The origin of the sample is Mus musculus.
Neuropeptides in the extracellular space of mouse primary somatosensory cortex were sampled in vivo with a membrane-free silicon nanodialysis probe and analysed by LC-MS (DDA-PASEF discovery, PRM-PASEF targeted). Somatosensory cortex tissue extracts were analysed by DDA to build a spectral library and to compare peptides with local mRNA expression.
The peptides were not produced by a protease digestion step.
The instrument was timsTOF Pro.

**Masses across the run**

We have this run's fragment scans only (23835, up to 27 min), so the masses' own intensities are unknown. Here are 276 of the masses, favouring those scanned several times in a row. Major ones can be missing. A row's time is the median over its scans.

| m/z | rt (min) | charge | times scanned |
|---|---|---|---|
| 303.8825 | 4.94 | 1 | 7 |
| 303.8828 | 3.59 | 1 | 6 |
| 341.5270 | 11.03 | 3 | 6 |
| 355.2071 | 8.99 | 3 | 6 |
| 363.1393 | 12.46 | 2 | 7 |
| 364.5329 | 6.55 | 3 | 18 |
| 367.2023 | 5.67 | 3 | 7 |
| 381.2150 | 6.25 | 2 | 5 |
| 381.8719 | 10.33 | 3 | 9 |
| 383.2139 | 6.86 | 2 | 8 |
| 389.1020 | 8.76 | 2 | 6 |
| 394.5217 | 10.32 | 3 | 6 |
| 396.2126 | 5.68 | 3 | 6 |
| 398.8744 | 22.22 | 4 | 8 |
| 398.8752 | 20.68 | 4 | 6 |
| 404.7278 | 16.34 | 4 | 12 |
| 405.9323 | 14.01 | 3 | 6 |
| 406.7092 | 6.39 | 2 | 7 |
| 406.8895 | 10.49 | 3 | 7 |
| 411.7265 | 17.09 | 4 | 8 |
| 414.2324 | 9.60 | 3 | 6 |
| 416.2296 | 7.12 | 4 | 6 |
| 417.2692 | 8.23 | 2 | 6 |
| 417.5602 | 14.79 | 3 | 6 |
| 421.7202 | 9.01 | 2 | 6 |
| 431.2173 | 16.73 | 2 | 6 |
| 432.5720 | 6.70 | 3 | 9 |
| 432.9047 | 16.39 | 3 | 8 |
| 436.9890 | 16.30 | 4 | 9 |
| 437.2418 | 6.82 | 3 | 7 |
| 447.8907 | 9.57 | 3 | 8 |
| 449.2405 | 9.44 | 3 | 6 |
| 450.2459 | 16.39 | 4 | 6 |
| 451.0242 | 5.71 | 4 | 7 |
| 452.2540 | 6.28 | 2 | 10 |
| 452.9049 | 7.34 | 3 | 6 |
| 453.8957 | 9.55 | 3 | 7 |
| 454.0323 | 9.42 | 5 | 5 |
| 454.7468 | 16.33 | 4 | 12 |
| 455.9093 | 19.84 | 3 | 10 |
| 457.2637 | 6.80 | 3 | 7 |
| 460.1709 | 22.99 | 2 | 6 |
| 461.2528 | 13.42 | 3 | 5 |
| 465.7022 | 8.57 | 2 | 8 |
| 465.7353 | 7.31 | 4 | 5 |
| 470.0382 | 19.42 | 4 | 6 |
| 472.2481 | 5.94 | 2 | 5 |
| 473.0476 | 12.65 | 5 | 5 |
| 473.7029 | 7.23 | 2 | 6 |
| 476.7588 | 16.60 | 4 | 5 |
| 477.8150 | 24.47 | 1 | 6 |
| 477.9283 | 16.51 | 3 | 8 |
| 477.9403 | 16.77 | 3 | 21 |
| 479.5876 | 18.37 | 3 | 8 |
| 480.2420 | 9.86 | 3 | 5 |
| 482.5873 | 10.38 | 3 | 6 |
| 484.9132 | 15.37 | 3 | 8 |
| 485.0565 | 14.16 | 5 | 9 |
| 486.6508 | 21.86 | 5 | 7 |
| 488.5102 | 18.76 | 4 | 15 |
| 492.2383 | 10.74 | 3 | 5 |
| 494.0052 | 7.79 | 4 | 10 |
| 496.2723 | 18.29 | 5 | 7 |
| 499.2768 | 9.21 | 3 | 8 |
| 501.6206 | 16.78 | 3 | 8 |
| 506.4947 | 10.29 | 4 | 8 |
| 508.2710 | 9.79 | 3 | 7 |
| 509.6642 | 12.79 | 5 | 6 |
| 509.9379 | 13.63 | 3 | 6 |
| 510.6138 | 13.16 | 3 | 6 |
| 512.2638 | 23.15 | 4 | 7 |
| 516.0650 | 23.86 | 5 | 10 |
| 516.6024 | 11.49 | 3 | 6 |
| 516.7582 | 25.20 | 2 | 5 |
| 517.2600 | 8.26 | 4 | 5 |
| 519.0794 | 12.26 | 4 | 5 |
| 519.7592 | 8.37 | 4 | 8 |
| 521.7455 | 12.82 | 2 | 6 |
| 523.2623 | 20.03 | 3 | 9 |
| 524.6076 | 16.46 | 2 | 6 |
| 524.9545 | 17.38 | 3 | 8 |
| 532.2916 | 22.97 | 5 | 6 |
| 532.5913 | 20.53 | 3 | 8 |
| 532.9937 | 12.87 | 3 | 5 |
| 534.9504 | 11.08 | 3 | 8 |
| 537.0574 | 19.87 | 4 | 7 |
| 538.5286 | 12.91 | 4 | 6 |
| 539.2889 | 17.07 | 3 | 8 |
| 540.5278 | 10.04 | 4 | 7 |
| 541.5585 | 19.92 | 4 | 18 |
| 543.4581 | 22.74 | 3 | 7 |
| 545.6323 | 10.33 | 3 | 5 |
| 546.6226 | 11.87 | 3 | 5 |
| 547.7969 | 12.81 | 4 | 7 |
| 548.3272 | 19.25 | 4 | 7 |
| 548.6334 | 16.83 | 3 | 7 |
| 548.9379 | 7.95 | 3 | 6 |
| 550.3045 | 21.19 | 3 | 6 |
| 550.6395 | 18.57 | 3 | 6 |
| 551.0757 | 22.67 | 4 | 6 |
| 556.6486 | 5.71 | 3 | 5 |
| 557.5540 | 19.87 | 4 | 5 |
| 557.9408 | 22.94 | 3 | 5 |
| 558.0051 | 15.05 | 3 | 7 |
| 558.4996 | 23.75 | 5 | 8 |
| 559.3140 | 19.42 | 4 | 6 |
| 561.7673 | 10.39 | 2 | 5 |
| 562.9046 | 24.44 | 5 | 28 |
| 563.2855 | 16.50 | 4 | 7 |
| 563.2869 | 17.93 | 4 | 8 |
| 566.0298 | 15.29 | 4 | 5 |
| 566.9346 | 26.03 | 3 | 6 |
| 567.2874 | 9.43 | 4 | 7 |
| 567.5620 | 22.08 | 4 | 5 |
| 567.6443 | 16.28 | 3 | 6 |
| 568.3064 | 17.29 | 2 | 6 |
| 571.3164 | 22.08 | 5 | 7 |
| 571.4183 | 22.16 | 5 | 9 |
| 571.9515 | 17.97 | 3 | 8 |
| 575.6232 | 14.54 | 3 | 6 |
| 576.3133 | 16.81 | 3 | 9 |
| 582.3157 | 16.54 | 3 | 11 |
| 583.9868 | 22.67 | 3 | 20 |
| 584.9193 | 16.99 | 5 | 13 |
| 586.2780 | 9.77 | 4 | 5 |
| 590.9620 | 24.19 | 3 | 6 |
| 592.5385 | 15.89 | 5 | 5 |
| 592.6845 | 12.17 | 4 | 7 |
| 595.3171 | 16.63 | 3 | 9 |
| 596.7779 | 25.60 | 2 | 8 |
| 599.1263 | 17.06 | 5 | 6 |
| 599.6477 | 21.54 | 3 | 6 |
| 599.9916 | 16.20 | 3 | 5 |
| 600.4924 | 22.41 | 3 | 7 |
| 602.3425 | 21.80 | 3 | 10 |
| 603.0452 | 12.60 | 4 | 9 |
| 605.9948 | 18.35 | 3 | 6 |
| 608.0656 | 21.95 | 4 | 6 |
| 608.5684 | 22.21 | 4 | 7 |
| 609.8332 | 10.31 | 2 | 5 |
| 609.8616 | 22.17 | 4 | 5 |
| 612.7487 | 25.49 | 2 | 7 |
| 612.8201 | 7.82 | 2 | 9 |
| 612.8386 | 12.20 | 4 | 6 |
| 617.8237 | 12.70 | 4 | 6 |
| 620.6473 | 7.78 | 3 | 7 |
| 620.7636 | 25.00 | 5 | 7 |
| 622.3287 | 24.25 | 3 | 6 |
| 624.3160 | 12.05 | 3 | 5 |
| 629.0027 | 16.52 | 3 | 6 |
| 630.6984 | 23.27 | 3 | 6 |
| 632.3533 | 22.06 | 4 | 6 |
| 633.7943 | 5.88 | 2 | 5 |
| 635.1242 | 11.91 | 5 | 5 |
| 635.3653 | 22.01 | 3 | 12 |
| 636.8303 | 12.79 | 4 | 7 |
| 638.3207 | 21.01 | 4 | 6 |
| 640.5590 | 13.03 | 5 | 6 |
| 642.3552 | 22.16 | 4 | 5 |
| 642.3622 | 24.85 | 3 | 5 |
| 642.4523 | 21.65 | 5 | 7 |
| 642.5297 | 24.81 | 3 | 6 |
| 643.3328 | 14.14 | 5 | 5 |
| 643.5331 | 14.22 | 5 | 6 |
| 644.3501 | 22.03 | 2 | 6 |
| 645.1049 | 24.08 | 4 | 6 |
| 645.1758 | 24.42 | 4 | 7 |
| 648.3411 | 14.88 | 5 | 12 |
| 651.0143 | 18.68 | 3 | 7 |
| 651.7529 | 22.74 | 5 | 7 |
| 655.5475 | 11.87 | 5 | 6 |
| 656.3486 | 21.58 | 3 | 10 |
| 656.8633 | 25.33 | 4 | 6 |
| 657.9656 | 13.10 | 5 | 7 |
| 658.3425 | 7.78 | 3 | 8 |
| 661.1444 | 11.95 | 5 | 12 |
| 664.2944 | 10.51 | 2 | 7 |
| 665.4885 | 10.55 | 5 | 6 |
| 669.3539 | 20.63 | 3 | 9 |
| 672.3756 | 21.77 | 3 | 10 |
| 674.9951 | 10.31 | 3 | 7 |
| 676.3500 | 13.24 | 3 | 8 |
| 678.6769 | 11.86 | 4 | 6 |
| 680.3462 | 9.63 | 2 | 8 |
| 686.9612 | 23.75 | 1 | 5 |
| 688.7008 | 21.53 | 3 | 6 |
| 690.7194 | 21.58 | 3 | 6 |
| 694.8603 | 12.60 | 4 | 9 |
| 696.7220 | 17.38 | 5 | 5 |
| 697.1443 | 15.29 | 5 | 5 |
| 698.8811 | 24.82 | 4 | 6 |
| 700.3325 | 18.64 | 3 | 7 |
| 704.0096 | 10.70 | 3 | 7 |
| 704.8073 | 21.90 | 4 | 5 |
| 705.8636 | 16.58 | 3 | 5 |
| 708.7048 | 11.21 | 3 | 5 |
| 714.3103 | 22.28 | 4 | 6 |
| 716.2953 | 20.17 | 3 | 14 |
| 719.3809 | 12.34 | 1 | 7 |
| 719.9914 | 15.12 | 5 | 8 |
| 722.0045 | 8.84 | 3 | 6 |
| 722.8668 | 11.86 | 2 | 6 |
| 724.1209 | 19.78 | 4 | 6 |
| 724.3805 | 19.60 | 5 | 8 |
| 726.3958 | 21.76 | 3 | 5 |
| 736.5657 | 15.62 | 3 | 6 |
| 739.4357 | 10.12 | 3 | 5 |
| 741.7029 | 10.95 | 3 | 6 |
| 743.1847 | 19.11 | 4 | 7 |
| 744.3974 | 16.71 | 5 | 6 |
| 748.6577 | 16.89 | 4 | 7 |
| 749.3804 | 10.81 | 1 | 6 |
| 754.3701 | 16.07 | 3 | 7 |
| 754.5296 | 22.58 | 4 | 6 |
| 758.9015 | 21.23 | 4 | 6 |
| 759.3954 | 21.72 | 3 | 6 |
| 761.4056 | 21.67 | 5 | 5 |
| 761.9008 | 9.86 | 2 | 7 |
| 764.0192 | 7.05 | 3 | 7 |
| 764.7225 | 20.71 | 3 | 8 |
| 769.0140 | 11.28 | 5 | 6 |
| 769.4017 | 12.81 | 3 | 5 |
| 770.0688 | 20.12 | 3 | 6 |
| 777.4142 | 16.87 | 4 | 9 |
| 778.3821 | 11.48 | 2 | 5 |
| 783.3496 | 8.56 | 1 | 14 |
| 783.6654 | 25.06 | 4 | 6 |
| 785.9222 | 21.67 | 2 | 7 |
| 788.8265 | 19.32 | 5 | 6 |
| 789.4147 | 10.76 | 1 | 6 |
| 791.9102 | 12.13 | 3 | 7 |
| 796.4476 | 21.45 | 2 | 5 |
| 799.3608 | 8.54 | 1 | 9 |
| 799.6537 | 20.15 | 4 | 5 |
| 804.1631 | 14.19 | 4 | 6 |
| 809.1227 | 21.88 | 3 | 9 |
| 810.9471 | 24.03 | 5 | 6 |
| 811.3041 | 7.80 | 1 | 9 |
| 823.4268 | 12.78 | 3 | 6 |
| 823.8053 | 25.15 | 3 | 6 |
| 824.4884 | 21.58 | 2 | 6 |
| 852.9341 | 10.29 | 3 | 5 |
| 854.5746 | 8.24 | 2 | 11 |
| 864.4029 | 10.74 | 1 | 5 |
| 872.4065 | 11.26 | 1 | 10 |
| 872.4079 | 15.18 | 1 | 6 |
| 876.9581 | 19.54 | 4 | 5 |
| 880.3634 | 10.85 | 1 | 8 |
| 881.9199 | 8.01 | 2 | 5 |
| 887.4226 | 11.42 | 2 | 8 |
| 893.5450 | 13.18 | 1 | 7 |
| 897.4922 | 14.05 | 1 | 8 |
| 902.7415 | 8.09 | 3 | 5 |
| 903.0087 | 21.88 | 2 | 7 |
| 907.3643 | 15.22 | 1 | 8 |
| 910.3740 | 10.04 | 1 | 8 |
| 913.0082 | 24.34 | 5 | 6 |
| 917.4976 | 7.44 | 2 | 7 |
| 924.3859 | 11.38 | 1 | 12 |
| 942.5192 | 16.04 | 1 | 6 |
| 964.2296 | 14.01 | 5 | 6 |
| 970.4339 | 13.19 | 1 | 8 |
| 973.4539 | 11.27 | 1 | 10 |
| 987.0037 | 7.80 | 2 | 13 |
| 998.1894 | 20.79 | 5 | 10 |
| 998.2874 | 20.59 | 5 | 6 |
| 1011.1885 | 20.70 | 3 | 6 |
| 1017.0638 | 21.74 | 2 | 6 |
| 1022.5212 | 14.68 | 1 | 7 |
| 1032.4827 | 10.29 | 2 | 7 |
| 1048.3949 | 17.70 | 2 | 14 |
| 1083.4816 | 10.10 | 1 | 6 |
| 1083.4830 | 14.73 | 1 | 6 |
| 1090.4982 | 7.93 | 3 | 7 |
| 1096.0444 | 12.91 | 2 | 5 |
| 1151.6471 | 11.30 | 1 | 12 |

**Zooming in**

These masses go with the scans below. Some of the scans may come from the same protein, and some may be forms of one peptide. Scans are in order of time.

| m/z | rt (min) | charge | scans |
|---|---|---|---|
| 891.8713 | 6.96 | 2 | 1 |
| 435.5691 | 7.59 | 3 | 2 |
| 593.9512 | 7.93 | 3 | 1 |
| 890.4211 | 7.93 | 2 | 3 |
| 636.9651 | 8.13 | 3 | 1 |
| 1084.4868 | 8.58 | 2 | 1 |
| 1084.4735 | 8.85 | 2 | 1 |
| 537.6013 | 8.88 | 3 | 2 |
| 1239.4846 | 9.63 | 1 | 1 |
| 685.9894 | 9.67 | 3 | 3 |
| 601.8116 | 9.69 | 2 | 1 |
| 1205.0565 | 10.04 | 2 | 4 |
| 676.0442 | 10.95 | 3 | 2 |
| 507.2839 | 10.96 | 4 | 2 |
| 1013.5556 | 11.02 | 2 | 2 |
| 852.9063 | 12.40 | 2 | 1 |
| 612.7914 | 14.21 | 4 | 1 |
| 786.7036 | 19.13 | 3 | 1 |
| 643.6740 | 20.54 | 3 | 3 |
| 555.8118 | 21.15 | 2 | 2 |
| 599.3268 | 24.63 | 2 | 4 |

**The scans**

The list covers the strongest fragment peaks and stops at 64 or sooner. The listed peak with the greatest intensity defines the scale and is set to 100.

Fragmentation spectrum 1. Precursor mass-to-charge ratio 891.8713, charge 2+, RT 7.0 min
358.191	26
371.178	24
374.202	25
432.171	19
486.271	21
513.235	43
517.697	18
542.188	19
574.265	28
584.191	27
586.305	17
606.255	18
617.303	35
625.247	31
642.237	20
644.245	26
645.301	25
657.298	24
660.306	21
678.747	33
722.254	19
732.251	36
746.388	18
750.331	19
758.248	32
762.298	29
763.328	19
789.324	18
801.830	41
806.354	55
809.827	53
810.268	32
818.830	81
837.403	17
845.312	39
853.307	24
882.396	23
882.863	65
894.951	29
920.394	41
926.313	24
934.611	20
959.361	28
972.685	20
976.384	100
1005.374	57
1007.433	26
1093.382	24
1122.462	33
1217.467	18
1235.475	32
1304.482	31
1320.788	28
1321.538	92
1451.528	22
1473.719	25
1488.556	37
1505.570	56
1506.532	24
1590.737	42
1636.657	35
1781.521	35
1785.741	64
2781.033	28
Proposed peptide: ASETNGTDSNGSNSSNIQ [0.90]
From: Protein phosphatase 3 catalytic subunit alpha (Ppp3ca, P63328)
Peak identities:
| m/z | ion |
|---|---|
| 374.202 | y3 |
| 432.171 | int. SETN |
| 644.245 | b7-NH3 |
| 789.324 | y8-NH3 |
| 806.354 | y8 |
| 845.312 | b9-H2O |
| 882.863 | parent-H2O++ |
| 920.394 | y9 |
| 959.361 | b10-H2O |
| 1007.433 | y10 |
| 1122.462 | y11 |
| 1217.467 | b13-H2O |
| 1235.475 | b13 |
| 1304.482 | b14-H2O |
| 1505.570 | b16-H2O |
| 1506.532 | b16-NH3 |
| 1636.657 | b17 |

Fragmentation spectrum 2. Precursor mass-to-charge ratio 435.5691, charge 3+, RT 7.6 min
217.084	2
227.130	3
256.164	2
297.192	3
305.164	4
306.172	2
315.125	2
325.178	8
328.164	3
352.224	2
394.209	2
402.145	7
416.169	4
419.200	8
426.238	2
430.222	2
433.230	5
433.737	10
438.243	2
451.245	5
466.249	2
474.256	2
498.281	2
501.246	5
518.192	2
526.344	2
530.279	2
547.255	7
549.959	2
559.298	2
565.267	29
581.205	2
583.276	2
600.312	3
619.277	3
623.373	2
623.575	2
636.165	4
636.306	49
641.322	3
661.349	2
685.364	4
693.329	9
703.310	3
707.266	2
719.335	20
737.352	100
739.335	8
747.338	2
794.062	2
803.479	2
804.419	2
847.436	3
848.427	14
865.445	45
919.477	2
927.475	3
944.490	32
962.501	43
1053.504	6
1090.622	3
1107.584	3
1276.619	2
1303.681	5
Proposed peptide: DKVPKTAENFR [0.90]
Peak identities:
| m/z | ion |
|---|---|
| 305.164 | y2-NH3 |
| 315.125 | int. AEN |
| 419.200 | y3-NH3 |
| 426.238 | b8-H2O++ |
| 433.230 | y7++ |
| 547.255 | y4-H2O |
| 565.267 | y4 |
| 619.277 | y5-NH3 |
| 636.306 | y5 |
| 641.322 | int. PKTAEN |
| 719.335 | y6-H2O |
| 737.352 | y6 |
| 847.436 | y7-H2O |
| 848.427 | y7-NH3 |
| 865.445 | y7 |
| 944.490 | y8-H2O |
| 962.501 | y8 |

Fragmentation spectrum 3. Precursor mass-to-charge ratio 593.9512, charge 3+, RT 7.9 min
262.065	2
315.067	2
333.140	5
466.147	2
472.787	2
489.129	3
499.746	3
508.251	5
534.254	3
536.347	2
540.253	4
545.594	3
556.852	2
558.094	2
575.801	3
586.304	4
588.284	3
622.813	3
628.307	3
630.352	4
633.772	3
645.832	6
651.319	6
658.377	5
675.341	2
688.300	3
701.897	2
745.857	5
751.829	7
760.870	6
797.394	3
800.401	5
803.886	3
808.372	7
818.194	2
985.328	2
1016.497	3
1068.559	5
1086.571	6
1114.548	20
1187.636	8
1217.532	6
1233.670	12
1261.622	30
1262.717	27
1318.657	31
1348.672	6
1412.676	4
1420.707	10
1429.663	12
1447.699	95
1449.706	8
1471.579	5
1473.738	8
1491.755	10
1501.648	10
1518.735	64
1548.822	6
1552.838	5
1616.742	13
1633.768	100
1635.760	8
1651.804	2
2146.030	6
Proposed peptide: NMKRKQNDVFGEADQ [0.95]
From: Rab GDP dissociation inhibitor alpha (Gdi1, P50396)
Peak identities:
| m/z | ion |
|---|---|
| 333.140 | y3 |
| 499.746 | b8-NH3++ |
| 508.251 | b8++ |
| 622.813 | b10-NH3++ |
| 651.319 | b11-NH3++ |
| 658.377 | b5 |
| 808.372 | b14-H2O++ |
| 1261.622 | b10 |
| 1318.657 | b11 |
| 1447.699 | b12 |
| 1518.735 | b13 |
| 1616.742 | b14-NH3 |
| 1633.768 | b14 |

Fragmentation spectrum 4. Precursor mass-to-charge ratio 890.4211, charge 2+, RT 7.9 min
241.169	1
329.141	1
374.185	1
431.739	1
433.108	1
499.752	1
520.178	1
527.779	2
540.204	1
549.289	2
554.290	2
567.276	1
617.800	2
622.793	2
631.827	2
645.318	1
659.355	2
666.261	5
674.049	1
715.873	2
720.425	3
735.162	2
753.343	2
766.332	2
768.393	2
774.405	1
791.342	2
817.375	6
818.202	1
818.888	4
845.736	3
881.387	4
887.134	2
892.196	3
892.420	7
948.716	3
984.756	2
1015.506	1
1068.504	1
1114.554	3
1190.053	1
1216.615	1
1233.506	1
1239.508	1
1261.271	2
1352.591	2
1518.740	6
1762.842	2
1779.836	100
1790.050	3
Proposed peptide: NMKRKQNDVFGEADQ [0.90]
From: Rab GDP dissociation inhibitor alpha (Gdi1, P50396)
Peak identities:
| m/z | ion |
|---|---|
| 374.185 | b3 |
| 499.752 | b8-NH3++ |
| 549.289 | b9-NH3++ |
| 666.261 | y6 |
| 817.375 | b14++ |
| 1015.506 | b8 |
| 1114.554 | b9 |
| 1518.740 | b13 |
| 1779.836 | parent |

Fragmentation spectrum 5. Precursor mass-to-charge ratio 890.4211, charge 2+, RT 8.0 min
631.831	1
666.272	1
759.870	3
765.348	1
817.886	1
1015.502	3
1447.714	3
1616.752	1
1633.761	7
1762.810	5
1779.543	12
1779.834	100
Proposed peptide: NMKRKQNDVFGEADQ [0.90]
From: Rab GDP dissociation inhibitor alpha (Gdi1, P50396)
Peak identities:
| m/z | ion |
|---|---|
| 666.272 | y6 |
| 759.870 | b13++ |
| 765.348 | y7 |
| 1015.502 | b8 |
| 1447.714 | b12 |
| 1616.752 | b14-NH3 |
| 1633.761 | b14 |
| 1779.834 | parent |

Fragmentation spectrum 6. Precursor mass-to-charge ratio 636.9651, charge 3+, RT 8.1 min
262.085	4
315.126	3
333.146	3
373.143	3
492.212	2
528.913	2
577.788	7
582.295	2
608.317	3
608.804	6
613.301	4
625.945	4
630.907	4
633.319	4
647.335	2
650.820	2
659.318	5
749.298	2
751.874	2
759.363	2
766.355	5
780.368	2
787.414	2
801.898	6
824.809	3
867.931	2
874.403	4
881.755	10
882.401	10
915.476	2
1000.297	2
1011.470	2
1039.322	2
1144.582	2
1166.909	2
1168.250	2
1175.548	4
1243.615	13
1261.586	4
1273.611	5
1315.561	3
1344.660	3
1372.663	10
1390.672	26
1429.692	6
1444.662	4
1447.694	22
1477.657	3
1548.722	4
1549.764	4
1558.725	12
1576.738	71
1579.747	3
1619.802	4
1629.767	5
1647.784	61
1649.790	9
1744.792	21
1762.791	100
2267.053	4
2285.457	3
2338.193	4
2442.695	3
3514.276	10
Against scan 3, this peptide measures about 129.04 Da heavier. Moved by the same mass: scan 3's b5 to 787.414 (b6 here), b10 to 1390.672 (b11 here), b11 to 1447.694 (b12 here), b12 to 1576.738 (b13 here), b13 to 1647.784 (b14 here).
Proposed peptide: ENMKRKQNDVFGEADQ [0.99]
From: Rab GDP dissociation inhibitor alpha (Gdi1, P50396)
Peak identities:
| m/z | ion |
|---|---|
| 315.126 | y3-H2O |
| 613.301 | b10-H2O++ |
| 659.318 | b5 |
| 759.363 | y13-NH3++ |
| 780.368 | b13-NH3++ |
| 787.414 | b6 |
| 915.476 | b7 |
| 1243.615 | b10 |
| 1372.663 | b11-H2O |
| 1390.672 | b11 |
| 1429.692 | b12-H2O |
| 1447.694 | b12 |
| 1558.725 | b13-H2O |
| 1576.738 | b13 |
| 1629.767 | b14-H2O |
| 1647.784 | b14 |
| 1744.792 | b15-H2O |
| 1762.791 | b15 |

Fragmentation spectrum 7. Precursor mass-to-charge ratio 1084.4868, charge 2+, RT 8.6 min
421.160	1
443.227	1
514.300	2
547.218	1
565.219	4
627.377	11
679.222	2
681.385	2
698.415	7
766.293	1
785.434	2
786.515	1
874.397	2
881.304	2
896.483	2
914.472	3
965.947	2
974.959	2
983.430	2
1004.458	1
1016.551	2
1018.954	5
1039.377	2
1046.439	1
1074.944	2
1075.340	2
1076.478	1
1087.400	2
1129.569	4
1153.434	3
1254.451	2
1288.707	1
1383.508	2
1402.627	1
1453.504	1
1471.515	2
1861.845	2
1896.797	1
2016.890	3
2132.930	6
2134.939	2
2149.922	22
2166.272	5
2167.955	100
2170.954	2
Proposed peptide: SINKALASETNGTDSNGSNSSN [0.99]
From: Protein phosphatase 3 catalytic subunit alpha (Ppp3ca, P63328)
Peak identities:
| m/z | ion |
|---|---|
| 421.160 | y4 |
| 514.300 | b5 |
| 547.218 | y6-H2O |
| 565.219 | y6 |
| 627.377 | b6 |
| 681.385 | b7-NH3 |
| 698.415 | b7 |
| 766.293 | y8 |
| 785.434 | b8 |
| 874.397 | b18++ |
| 881.304 | y9 |
| 896.483 | b9-H2O |
| 914.472 | b9 |
| 965.947 | b20-H2O++ |
| 974.959 | b20++ |
| 1039.377 | y11 |
| 1129.569 | b11 |
| 1153.434 | y12 |
| 1254.451 | y13 |
| 1383.508 | y14 |
| 1453.504 | y15-NH3 |
| 1861.845 | b19 |
| 2167.955 | parent |

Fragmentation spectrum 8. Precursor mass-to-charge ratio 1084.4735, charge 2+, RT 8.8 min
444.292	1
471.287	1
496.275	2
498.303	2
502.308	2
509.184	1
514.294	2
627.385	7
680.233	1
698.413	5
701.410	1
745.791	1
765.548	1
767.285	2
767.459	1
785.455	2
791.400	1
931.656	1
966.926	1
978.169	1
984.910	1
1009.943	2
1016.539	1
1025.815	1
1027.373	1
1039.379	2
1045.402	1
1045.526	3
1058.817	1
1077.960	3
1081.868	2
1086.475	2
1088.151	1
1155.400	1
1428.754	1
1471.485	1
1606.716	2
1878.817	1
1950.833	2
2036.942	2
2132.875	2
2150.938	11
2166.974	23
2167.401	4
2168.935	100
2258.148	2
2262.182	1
The same precursor as scan 7 and at about the same time. Recurring here: that scan's b5, b6, b7 and y11.
Proposed peptide: SINKALASETNGTDSNGSNSSN [0.60]
From: Protein phosphatase 3 catalytic subunit alpha (Ppp3ca, P63328), if the peptide is right
Peak identities:
| m/z | ion |
|---|---|
| 496.275 | b5-H2O |
| 514.294 | b5 |
| 627.385 | b6 |
| 698.413 | b7 |
| 785.455 | b8 |
| 1009.943 | b21-NH3++ |
| 1039.379 | y11 |
| 1950.833 | y20-NH3 |

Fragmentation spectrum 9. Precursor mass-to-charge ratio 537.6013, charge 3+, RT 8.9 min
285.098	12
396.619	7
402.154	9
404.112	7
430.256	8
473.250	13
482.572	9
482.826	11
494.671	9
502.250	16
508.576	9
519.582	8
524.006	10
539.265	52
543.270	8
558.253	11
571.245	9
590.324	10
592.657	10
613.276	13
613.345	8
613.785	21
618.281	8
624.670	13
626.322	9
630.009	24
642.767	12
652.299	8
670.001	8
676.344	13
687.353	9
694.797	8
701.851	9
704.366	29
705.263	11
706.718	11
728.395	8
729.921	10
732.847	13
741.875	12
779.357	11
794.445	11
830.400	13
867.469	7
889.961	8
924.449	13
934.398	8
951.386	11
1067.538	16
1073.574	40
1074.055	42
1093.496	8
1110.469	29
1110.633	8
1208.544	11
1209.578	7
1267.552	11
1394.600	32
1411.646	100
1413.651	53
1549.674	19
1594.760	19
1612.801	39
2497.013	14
Proposed peptide: AKWDYDKNEWKK [0.90]
From: Cytochrome c oxidase subunit 4 isoform 1, mitochondrial (Cox4i1, P19783)
Peak identities:
| m/z | ion |
|---|---|
| 590.324 | y4 |
| 687.353 | y5-NH3 |
| 704.366 | y5 |
| 732.847 | b11++ |
| 1208.544 | y9-NH3 |
| 1411.646 | y10 |

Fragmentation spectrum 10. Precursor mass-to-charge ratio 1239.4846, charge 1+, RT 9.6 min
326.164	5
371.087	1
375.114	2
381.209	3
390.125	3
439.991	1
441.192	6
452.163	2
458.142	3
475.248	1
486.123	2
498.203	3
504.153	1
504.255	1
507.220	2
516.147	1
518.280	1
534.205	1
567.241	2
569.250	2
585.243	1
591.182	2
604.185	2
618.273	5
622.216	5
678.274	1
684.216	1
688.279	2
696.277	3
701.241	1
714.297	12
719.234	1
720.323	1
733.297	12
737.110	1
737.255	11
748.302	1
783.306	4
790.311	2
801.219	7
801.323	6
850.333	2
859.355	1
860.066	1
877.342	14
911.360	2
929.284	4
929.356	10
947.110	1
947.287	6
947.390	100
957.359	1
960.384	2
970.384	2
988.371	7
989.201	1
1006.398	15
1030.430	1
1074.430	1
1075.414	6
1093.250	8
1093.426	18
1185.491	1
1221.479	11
Proposed peptide: YEPIDDGSESQ [0.90]
From: Rab GDP dissociation inhibitor alpha (Gdi1, P50396)
Peak identities:
| m/z | ion |
|---|---|
| 375.114 | int. DDGS |
| 441.192 | int. PIDD |
| 618.273 | b5 |
| 622.216 | y6 |
| 719.234 | y7-H2O |
| 733.297 | b6 |
| 737.255 | y7 |
| 790.311 | b7 |
| 850.333 | y8 |
| 859.355 | b8-H2O |
| 877.342 | b8 |
| 947.390 | y9 |
| 988.371 | b9-H2O |
| 1006.398 | b9 |
| 1075.414 | b10-H2O |
| 1093.426 | b10 |
| 1221.479 | parent-H2O |

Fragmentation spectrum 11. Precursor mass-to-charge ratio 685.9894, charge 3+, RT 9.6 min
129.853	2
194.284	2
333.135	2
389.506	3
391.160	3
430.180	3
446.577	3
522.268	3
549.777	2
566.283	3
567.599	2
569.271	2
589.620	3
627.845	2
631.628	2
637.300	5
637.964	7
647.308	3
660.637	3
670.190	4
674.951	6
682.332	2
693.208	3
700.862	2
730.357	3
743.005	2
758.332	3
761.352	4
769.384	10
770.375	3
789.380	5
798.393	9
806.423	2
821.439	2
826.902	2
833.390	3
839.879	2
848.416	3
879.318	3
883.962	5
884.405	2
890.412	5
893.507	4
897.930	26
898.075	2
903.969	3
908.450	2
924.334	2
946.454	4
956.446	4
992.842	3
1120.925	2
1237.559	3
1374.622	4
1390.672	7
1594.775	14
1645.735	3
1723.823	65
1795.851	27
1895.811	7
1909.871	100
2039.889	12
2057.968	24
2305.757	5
Against scan 6, the neutral mass is about 147.07 Da heavier. Moved by the same mass: that scan's b10 to 1390.672 (b11 here), b12 to 1594.775 (b13 here), b13 to 1723.823 (b14 here), b15 to 1909.871 (b16 here).
Proposed peptide: FENMKRKQNDVFGEADQ [0.99]
From: Rab GDP dissociation inhibitor alpha (Gdi1, P50396)
Peak identities:
| m/z | ion |
|---|---|
| 333.135 | y3 |
| 391.160 | b3 |
| 637.300 | b10-H2O++ |
| 769.384 | b12++ |
| 789.380 | b6-NH3 |
| 833.390 | y14++ |
| 890.412 | y15++ |
| 897.930 | b15++ |
| 946.454 | b16-H2O++ |
| 1390.672 | b11 |
| 1594.775 | b13 |
| 1723.823 | b14 |
| 1909.871 | b16 |

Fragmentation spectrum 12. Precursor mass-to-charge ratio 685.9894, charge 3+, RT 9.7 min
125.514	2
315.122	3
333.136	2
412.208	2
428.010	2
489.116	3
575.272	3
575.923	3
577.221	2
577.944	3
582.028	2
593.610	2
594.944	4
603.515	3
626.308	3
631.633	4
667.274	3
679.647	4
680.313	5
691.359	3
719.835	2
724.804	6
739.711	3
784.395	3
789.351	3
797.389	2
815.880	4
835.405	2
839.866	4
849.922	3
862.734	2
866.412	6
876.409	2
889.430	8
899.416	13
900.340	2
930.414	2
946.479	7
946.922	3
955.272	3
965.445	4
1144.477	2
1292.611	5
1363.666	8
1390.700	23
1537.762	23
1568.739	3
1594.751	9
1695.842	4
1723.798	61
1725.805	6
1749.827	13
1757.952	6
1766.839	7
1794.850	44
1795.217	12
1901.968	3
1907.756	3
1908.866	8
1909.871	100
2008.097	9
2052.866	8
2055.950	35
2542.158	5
Same precursor as scan 11 and at about the same time. The peaks in common include that scan's b11, b13, b14, b16 and y3.
Proposed peptide: FENMKRKQNDVFGEADQ [0.70]
From: Rab GDP dissociation inhibitor alpha (Gdi1, P50396), if the peptide is right
Peak identities:
| m/z | ion |
|---|---|
| 315.122 | y3-H2O |
| 333.136 | y3 |
| 680.313 | parent-NH3+++ |
| 789.351 | b6-NH3 |
| 889.430 | b15-NH3++ |
| 946.922 | b16-NH3++ |
| 1390.700 | b11 |
| 1537.762 | b12 |
| 1594.751 | b13 |
| 1723.798 | b14 |
| 1766.839 | a15 |
| 1794.850 | b15 |
| 1908.866 | y16 |
| 1909.871 | b16 |

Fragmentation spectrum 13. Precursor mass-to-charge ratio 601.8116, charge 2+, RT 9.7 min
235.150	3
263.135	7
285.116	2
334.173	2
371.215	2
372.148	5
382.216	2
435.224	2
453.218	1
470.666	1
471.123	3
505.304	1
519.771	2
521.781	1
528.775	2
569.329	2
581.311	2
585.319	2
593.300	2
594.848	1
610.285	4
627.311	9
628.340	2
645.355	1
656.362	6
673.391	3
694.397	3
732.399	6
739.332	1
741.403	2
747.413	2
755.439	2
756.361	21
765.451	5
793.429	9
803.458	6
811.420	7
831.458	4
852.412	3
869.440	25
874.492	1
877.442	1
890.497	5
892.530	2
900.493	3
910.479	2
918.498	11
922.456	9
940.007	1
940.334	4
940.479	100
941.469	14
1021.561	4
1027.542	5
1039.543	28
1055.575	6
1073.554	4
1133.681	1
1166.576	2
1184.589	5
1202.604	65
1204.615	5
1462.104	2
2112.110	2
Proposed peptide: YVALERVSHE [0.99]
From: Guanine nucleotide exchange factor MSS4 (Rabif, Q91X96)
Peak identities:
| m/z | ion |
|---|---|
| 263.135 | b2 |
| 285.116 | y2 |
| 334.173 | b3 |
| 372.148 | y3 |
| 435.224 | y7++ |
| 519.771 | b9-NH3++ |
| 593.300 | parent-NH3++ |
| 610.285 | y5-NH3 |
| 627.311 | y5 |
| 732.399 | b6 |
| 739.332 | y6-NH3 |
| 756.361 | y6 |
| 831.458 | b7 |
| 852.412 | y7-NH3 |
| 869.440 | y7 |
| 890.497 | a8 |
| 900.493 | b8-H2O |
| 918.498 | b8 |
| 922.456 | y8-H2O |
| 940.479 | y8 |
| 1039.543 | y9 |
| 1202.604 | parent |

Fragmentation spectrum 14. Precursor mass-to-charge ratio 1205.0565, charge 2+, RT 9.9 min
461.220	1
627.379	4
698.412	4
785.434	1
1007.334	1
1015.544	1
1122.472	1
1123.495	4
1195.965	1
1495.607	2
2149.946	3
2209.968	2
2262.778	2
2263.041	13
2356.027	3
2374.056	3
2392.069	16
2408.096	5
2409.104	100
Against scan 7, this peptide measures about 241.14 Da heavier. The peaks in common include scan 7's b6, b7 and b8. Shifted by that mass: that scan's y13 to 1495.607 (y15 here).
Proposed peptide: SINKALASETNGTDSNGSNSSNIQ [0.90]
From: Protein phosphatase 3 catalytic subunit alpha (Ppp3ca, P63328)
Peak identities:
| m/z | ion |
|---|---|
| 627.379 | b6 |
| 698.412 | b7 |
| 785.434 | b8 |
| 1015.544 | b10 |
| 1122.472 | y11 |
| 1123.495 | b23-NH3++ |
| 1495.607 | y15 |
| 2149.946 | b22 |
| 2263.041 | b23 |
| 2409.104 | parent |

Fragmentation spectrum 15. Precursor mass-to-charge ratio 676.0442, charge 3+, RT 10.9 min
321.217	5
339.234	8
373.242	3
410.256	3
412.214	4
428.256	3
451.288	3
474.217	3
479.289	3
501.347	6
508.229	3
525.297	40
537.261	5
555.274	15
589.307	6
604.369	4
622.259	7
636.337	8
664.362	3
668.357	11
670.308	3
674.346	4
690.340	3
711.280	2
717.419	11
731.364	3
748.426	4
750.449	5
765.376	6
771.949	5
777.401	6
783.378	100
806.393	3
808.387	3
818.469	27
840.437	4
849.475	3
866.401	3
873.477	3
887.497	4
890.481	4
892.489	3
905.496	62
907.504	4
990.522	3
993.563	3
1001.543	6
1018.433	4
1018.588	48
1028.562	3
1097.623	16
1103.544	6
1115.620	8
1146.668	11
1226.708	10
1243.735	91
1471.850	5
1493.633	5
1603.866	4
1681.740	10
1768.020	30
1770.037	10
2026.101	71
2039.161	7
Proposed peptide: (+42.01)-SEPKAIDPKLSTTDRVVK [0.99]
From: Protein phosphatase 3 catalytic subunit alpha (Ppp3ca, P63328)
Peak identities:
| m/z | ion |
|---|---|
| 339.234 | int. PKL |
| 501.347 | y4 |
| 525.297 | int. PKAID |
| 537.261 | b5-H2O |
| 555.274 | b5 |
| 668.357 | b6 |
| 717.419 | y6 |
| 765.376 | b7-H2O |
| 771.949 | y14++ |
| 783.378 | b7 |
| 818.469 | y7 |
| 887.497 | y8-H2O |
| 905.496 | y8 |
| 990.522 | b9-H2O |
| 1001.543 | y9-NH3 |
| 1018.588 | y9 |
| 1146.668 | y10 |
| 1226.708 | y11-NH3 |
| 1243.735 | y11 |
| 1471.850 | y13 |
| 1768.020 | y16 |
| 2026.101 | parent |

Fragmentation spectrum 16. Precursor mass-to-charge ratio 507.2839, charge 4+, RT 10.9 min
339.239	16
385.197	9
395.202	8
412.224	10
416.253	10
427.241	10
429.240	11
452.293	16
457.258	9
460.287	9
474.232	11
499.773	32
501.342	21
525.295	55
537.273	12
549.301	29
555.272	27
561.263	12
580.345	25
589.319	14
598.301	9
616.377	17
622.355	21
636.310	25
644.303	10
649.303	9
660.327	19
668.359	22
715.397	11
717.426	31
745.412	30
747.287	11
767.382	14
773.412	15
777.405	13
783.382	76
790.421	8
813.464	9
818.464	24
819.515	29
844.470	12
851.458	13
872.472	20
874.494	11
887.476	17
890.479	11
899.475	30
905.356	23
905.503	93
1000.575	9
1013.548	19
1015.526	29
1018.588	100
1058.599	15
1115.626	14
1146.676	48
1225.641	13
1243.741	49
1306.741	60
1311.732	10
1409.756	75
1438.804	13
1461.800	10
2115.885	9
The same neutral mass as scan 15, in a different charge state and at about the same time. Shared peaks include scan 15's b7, y4, y6, y7, y8, y9, y10 and y11.
Proposed peptide: (+42.01)-SEPKAIDPKLSTTDRVVK [0.99]
From: Protein phosphatase 3 catalytic subunit alpha (Ppp3ca, P63328)
Peak identities:
| m/z | ion |
|---|---|
| 339.239 | int. PKL |
| 474.232 | int. TTDR |
| 501.342 | y4 |
| 537.273 | b5-H2O |
| 555.272 | b5 |
| 616.377 | y5 |
| 622.355 | int. PKAIDP |
| 668.359 | b6 |
| 717.426 | y6 |
| 783.382 | b7 |
| 818.464 | y7 |
| 905.503 | y8 |
| 1000.575 | y9-H2O |
| 1018.588 | y9 |
| 1146.676 | y10 |
| 1243.741 | y11 |

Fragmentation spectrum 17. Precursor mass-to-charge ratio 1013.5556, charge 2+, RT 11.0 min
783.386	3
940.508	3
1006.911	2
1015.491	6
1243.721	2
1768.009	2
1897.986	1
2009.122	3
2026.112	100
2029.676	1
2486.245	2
Same neutral mass as scan 15, in a different charge state and at about the same time. Shared peaks include scan 15's b7, y11 and y16.
Proposed peptide: (+42.01)-SEPKAIDPKLSTTDRVVK [0.60]
From: Protein phosphatase 3 catalytic subunit alpha (Ppp3ca, P63328), if the peptide is right
Peak identities:
| m/z | ion |
|---|---|
| 783.386 | b7 |
| 940.508 | b17++ |
| 1243.721 | y11 |
| 1768.009 | y16 |
| 2026.112 | parent |

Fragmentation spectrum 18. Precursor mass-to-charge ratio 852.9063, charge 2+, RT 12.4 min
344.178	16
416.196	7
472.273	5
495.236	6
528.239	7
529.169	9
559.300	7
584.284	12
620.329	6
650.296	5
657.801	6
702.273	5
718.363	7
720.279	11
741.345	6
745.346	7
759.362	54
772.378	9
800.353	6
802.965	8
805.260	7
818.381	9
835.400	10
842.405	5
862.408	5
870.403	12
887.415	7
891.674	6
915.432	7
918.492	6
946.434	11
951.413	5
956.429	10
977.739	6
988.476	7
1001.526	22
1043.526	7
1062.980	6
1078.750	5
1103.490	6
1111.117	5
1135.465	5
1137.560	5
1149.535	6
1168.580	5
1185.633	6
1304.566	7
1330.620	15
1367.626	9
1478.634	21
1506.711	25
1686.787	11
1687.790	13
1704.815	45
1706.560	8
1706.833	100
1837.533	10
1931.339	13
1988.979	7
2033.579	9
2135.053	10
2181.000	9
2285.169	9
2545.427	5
Proposed peptide: LLSSNSDTQPCSKPDL [0.99]
From: Cyclin-G-associated kinase (Gak, Q99KY4)
Peak identities:
| m/z | ion |
|---|---|
| 344.178 | y3 |
| 472.273 | y4 |
| 559.300 | y5 |
| 741.345 | y7-H2O |
| 759.362 | y7 |
| 818.381 | b8 |
| 870.403 | y8-NH3 |
| 887.415 | y8 |
| 946.434 | b9 |
| 988.476 | y9 |
| 1103.490 | y10 |
| 1304.566 | y12 |
| 1478.634 | y14 |

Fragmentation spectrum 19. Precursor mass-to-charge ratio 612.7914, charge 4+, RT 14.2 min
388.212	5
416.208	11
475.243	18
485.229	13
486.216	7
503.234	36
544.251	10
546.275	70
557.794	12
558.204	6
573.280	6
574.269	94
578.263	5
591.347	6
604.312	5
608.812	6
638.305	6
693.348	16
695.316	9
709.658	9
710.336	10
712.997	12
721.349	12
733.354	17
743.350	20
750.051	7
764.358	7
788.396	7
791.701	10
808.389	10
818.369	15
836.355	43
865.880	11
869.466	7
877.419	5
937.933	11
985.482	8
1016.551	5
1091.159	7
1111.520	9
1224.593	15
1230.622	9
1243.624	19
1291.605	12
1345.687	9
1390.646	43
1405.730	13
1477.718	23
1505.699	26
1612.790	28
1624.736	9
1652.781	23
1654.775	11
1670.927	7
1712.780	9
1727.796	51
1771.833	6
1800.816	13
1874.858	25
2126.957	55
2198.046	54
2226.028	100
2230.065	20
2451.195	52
Proposed peptide: RMAGSAFDFENMKRKQNDVFG [0.90]
From: Rab GDP dissociation inhibitor alpha (Gdi1, P50396)
Peak identities:
| m/z | ion |
|---|---|
| 416.208 | b4 |
| 485.229 | b5-H2O |
| 503.234 | b5 |
| 546.275 | a6 |
| 574.269 | b6 |
| 709.658 | b18+++ |
| 733.354 | y12++ |
| 791.701 | b20+++ |
| 836.355 | b8 |
| 937.933 | y15++ |
| 1727.796 | y14 |
| 1874.858 | y15 |
| 2126.957 | b18 |
| 2198.046 | a19 |
| 2226.028 | b19 |

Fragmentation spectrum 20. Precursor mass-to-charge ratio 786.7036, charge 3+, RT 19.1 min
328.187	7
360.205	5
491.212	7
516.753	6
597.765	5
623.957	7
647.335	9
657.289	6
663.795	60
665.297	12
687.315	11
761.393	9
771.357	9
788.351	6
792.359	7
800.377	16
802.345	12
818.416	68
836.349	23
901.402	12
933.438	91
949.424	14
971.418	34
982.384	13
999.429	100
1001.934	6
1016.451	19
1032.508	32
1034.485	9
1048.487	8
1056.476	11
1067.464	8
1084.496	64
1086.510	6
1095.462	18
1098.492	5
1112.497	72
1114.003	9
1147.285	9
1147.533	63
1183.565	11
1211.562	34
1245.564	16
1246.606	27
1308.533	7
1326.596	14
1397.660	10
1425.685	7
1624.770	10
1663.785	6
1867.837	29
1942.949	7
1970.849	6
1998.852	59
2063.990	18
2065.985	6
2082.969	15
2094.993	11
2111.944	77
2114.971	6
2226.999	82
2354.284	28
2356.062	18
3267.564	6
Proposed peptide: YEESRGNYLVDVDGNRMLDL [0.99]
From: 4-aminobutyrate aminotransferase, mitochondrial (Abat, P61922)
Peak identities:
| m/z | ion |
|---|---|
| 328.187 | int. LVD |
| 360.205 | y3 |
| 491.212 | b8-H2O++ |
| 516.753 | y9++ |
| 597.765 | b10-NH3++ |
| 663.795 | b11++ |
| 761.393 | y6 |
| 818.416 | y7 |
| 836.349 | b7 |
| 933.438 | y8 |
| 982.384 | b8-NH3 |
| 1032.508 | y9 |
| 1056.476 | b18++ |
| 1084.496 | a9 |
| 1095.462 | b9-NH3 |
| 1112.497 | b9 |
| 1114.003 | b19++ |
| 1147.533 | y10 |
| 1183.565 | a10 |
| 1211.562 | b10 |
| 1246.606 | y11 |
| 1326.596 | b11 |
| 1867.837 | b16 |
| 2065.985 | y18 |
| 2111.944 | b18 |
| 2226.999 | b19 |

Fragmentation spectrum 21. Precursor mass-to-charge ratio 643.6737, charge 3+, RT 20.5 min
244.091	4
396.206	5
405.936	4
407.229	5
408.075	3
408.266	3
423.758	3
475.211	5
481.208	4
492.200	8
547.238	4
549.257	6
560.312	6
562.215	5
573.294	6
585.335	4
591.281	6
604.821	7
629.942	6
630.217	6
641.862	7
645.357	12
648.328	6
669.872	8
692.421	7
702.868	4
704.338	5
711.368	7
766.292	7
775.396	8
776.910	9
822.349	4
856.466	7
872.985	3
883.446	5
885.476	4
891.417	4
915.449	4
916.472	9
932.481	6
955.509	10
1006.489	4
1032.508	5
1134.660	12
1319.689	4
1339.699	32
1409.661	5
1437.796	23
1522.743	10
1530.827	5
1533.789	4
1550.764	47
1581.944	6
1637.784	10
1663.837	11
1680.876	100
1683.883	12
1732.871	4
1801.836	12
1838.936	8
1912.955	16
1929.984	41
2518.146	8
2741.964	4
Proposed peptide: TFENVGFTKDVGNIKFL [0.90]
From: Guanine nucleotide exchange factor MSS4 (Rabif, Q91X96)
Peak identities:
| m/z | ion |
|---|---|
| 492.200 | b4 |
| 591.281 | b5 |
| 648.328 | b12++ |
| 669.872 | y12++ |
| 1006.489 | b9-H2O |
| 1134.660 | y10 |
| 1409.661 | b13 |
| 1437.796 | y13 |
| 1522.743 | b14 |
| 1663.837 | y15-NH3 |
| 1680.876 | y15 |

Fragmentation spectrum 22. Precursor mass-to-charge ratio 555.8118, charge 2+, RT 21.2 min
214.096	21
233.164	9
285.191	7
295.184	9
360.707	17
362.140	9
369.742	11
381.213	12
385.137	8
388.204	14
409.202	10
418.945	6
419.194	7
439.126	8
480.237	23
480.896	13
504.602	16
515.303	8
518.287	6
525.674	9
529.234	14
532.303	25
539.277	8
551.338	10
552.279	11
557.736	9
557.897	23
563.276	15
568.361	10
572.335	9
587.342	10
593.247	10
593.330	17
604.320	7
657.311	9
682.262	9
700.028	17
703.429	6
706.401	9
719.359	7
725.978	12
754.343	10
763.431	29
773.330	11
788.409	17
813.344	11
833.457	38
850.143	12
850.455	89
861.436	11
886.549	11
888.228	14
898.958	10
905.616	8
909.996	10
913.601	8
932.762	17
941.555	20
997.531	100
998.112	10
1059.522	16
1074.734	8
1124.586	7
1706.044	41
Proposed peptide: IFSGILADFK [0.99]
From: 4-aminobutyrate aminotransferase, mitochondrial (Abat, P61922)
Peak identities:
| m/z | ion |
|---|---|
| 233.164 | a2 |
| 409.202 | y3 |
| 480.237 | y4 |
| 518.287 | b5 |
| 593.330 | y5 |
| 706.401 | y6 |
| 763.431 | y7 |
| 850.455 | y8 |
| 997.531 | y9 |

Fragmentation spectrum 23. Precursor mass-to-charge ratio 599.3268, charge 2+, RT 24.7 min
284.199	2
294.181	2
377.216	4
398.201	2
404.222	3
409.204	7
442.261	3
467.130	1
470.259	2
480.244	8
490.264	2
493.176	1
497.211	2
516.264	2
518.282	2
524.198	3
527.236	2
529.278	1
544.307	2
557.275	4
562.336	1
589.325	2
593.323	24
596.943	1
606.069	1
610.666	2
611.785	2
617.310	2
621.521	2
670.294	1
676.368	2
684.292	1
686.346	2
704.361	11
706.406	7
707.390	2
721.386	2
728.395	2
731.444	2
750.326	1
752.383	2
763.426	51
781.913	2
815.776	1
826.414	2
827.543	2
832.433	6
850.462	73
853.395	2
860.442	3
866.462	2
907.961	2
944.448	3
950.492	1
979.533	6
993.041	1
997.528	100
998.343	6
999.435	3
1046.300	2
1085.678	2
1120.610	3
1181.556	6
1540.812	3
Relative to scan 22, the neutral mass is about 87.03 Da heavier. Recurring here: scan 22's y3, y4, y5, y6, y7, y8 and y9.
Proposed peptide: SIFSGILADFK [0.99]
From: 4-aminobutyrate aminotransferase, mitochondrial (Abat, P61922)
Peak identities:
| m/z | ion |
|---|---|
| 294.181 | y2 |
| 409.204 | y3 |
| 480.244 | y4 |
| 490.264 | y9-H2O++ |
| 593.323 | y5 |
| 706.406 | y6 |
| 763.426 | y7 |
| 850.462 | y8 |
| 997.528 | y9 |

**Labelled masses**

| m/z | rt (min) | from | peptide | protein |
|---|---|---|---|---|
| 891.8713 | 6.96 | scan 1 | ASETNGTDSNGSNSSNIQ | Ppp3ca |
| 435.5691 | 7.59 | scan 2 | DKVPKTAENFR | - |
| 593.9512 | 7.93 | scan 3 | NMKRKQNDVFGEADQ | Gdi1 |
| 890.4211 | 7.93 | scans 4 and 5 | NMKRKQNDVFGEADQ | Gdi1 |
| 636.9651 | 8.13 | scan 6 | ENMKRKQNDVFGEADQ | Gdi1 |
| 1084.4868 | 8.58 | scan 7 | SINKALASETNGTDSNGSNSSN | Ppp3ca |
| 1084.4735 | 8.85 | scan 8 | SINKALASETNGTDSNGSNSSN (uncertain) | Ppp3ca, if the peptide is right |
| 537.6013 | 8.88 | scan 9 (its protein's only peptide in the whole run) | AKWDYDKNEWKK | Cox4i1 (rests on one peptide) |
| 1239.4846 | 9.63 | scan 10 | YEPIDDGSESQ | Gdi1 |
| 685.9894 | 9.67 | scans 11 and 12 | FENMKRKQNDVFGEADQ | Gdi1 |
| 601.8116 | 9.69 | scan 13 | YVALERVSHE | Rabif |
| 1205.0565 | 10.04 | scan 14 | SINKALASETNGTDSNGSNSSNIQ | Ppp3ca |
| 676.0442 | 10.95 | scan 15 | (+42.01)-SEPKAIDPKLSTTDRVVK | Ppp3ca |
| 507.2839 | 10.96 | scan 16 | (+42.01)-SEPKAIDPKLSTTDRVVK | Ppp3ca |
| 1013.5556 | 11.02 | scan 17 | (+42.01)-SEPKAIDPKLSTTDRVVK (uncertain) | Ppp3ca, if the peptide is right |
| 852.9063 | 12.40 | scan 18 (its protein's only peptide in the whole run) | LLSSNSDTQPCSKPDL | Gak (rests on one peptide) |
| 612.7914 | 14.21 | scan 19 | RMAGSAFDFENMKRKQNDVFG | Gdi1 |
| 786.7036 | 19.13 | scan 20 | YEESRGNYLVDVDGNRMLDL | Abat |
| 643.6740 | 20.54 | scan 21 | TFENVGFTKDVGNIKFL | Rabif |
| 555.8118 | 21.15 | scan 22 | IFSGILADFK | Abat |
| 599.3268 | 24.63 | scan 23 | SIFSGILADFK | Abat |

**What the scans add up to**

- Scans 1, 7, 14, 15 and 16: 4 peptides of Protein phosphatase 3 catalytic subunit alpha (Ppp3ca, P63328). These scans cover residues 2-19 and 498-521 of its 521 residues. Scans 8 and 17 may belong here too.
- Scans 3, 4, 5, 6, 10, 11 and 19: 5 peptides of Rab GDP dissociation inhibitor alpha (Gdi1, P50396). These scans cover residues 387-397 and 423-447 of its 447 residues. Scan 12 may belong here too.
- Scans 13 and 21: 2 peptides of Guanine nucleotide exchange factor MSS4 (Rabif, Q91X96). These scans cover residues 76-92 and 114-123 of its 123 residues.
- Scans 20, 22 and 23: 3 peptides of 4-aminobutyrate aminotransferase, mitochondrial (Abat, P61922). These scans cover residues 77-96 and 490-500 of its 500 residues.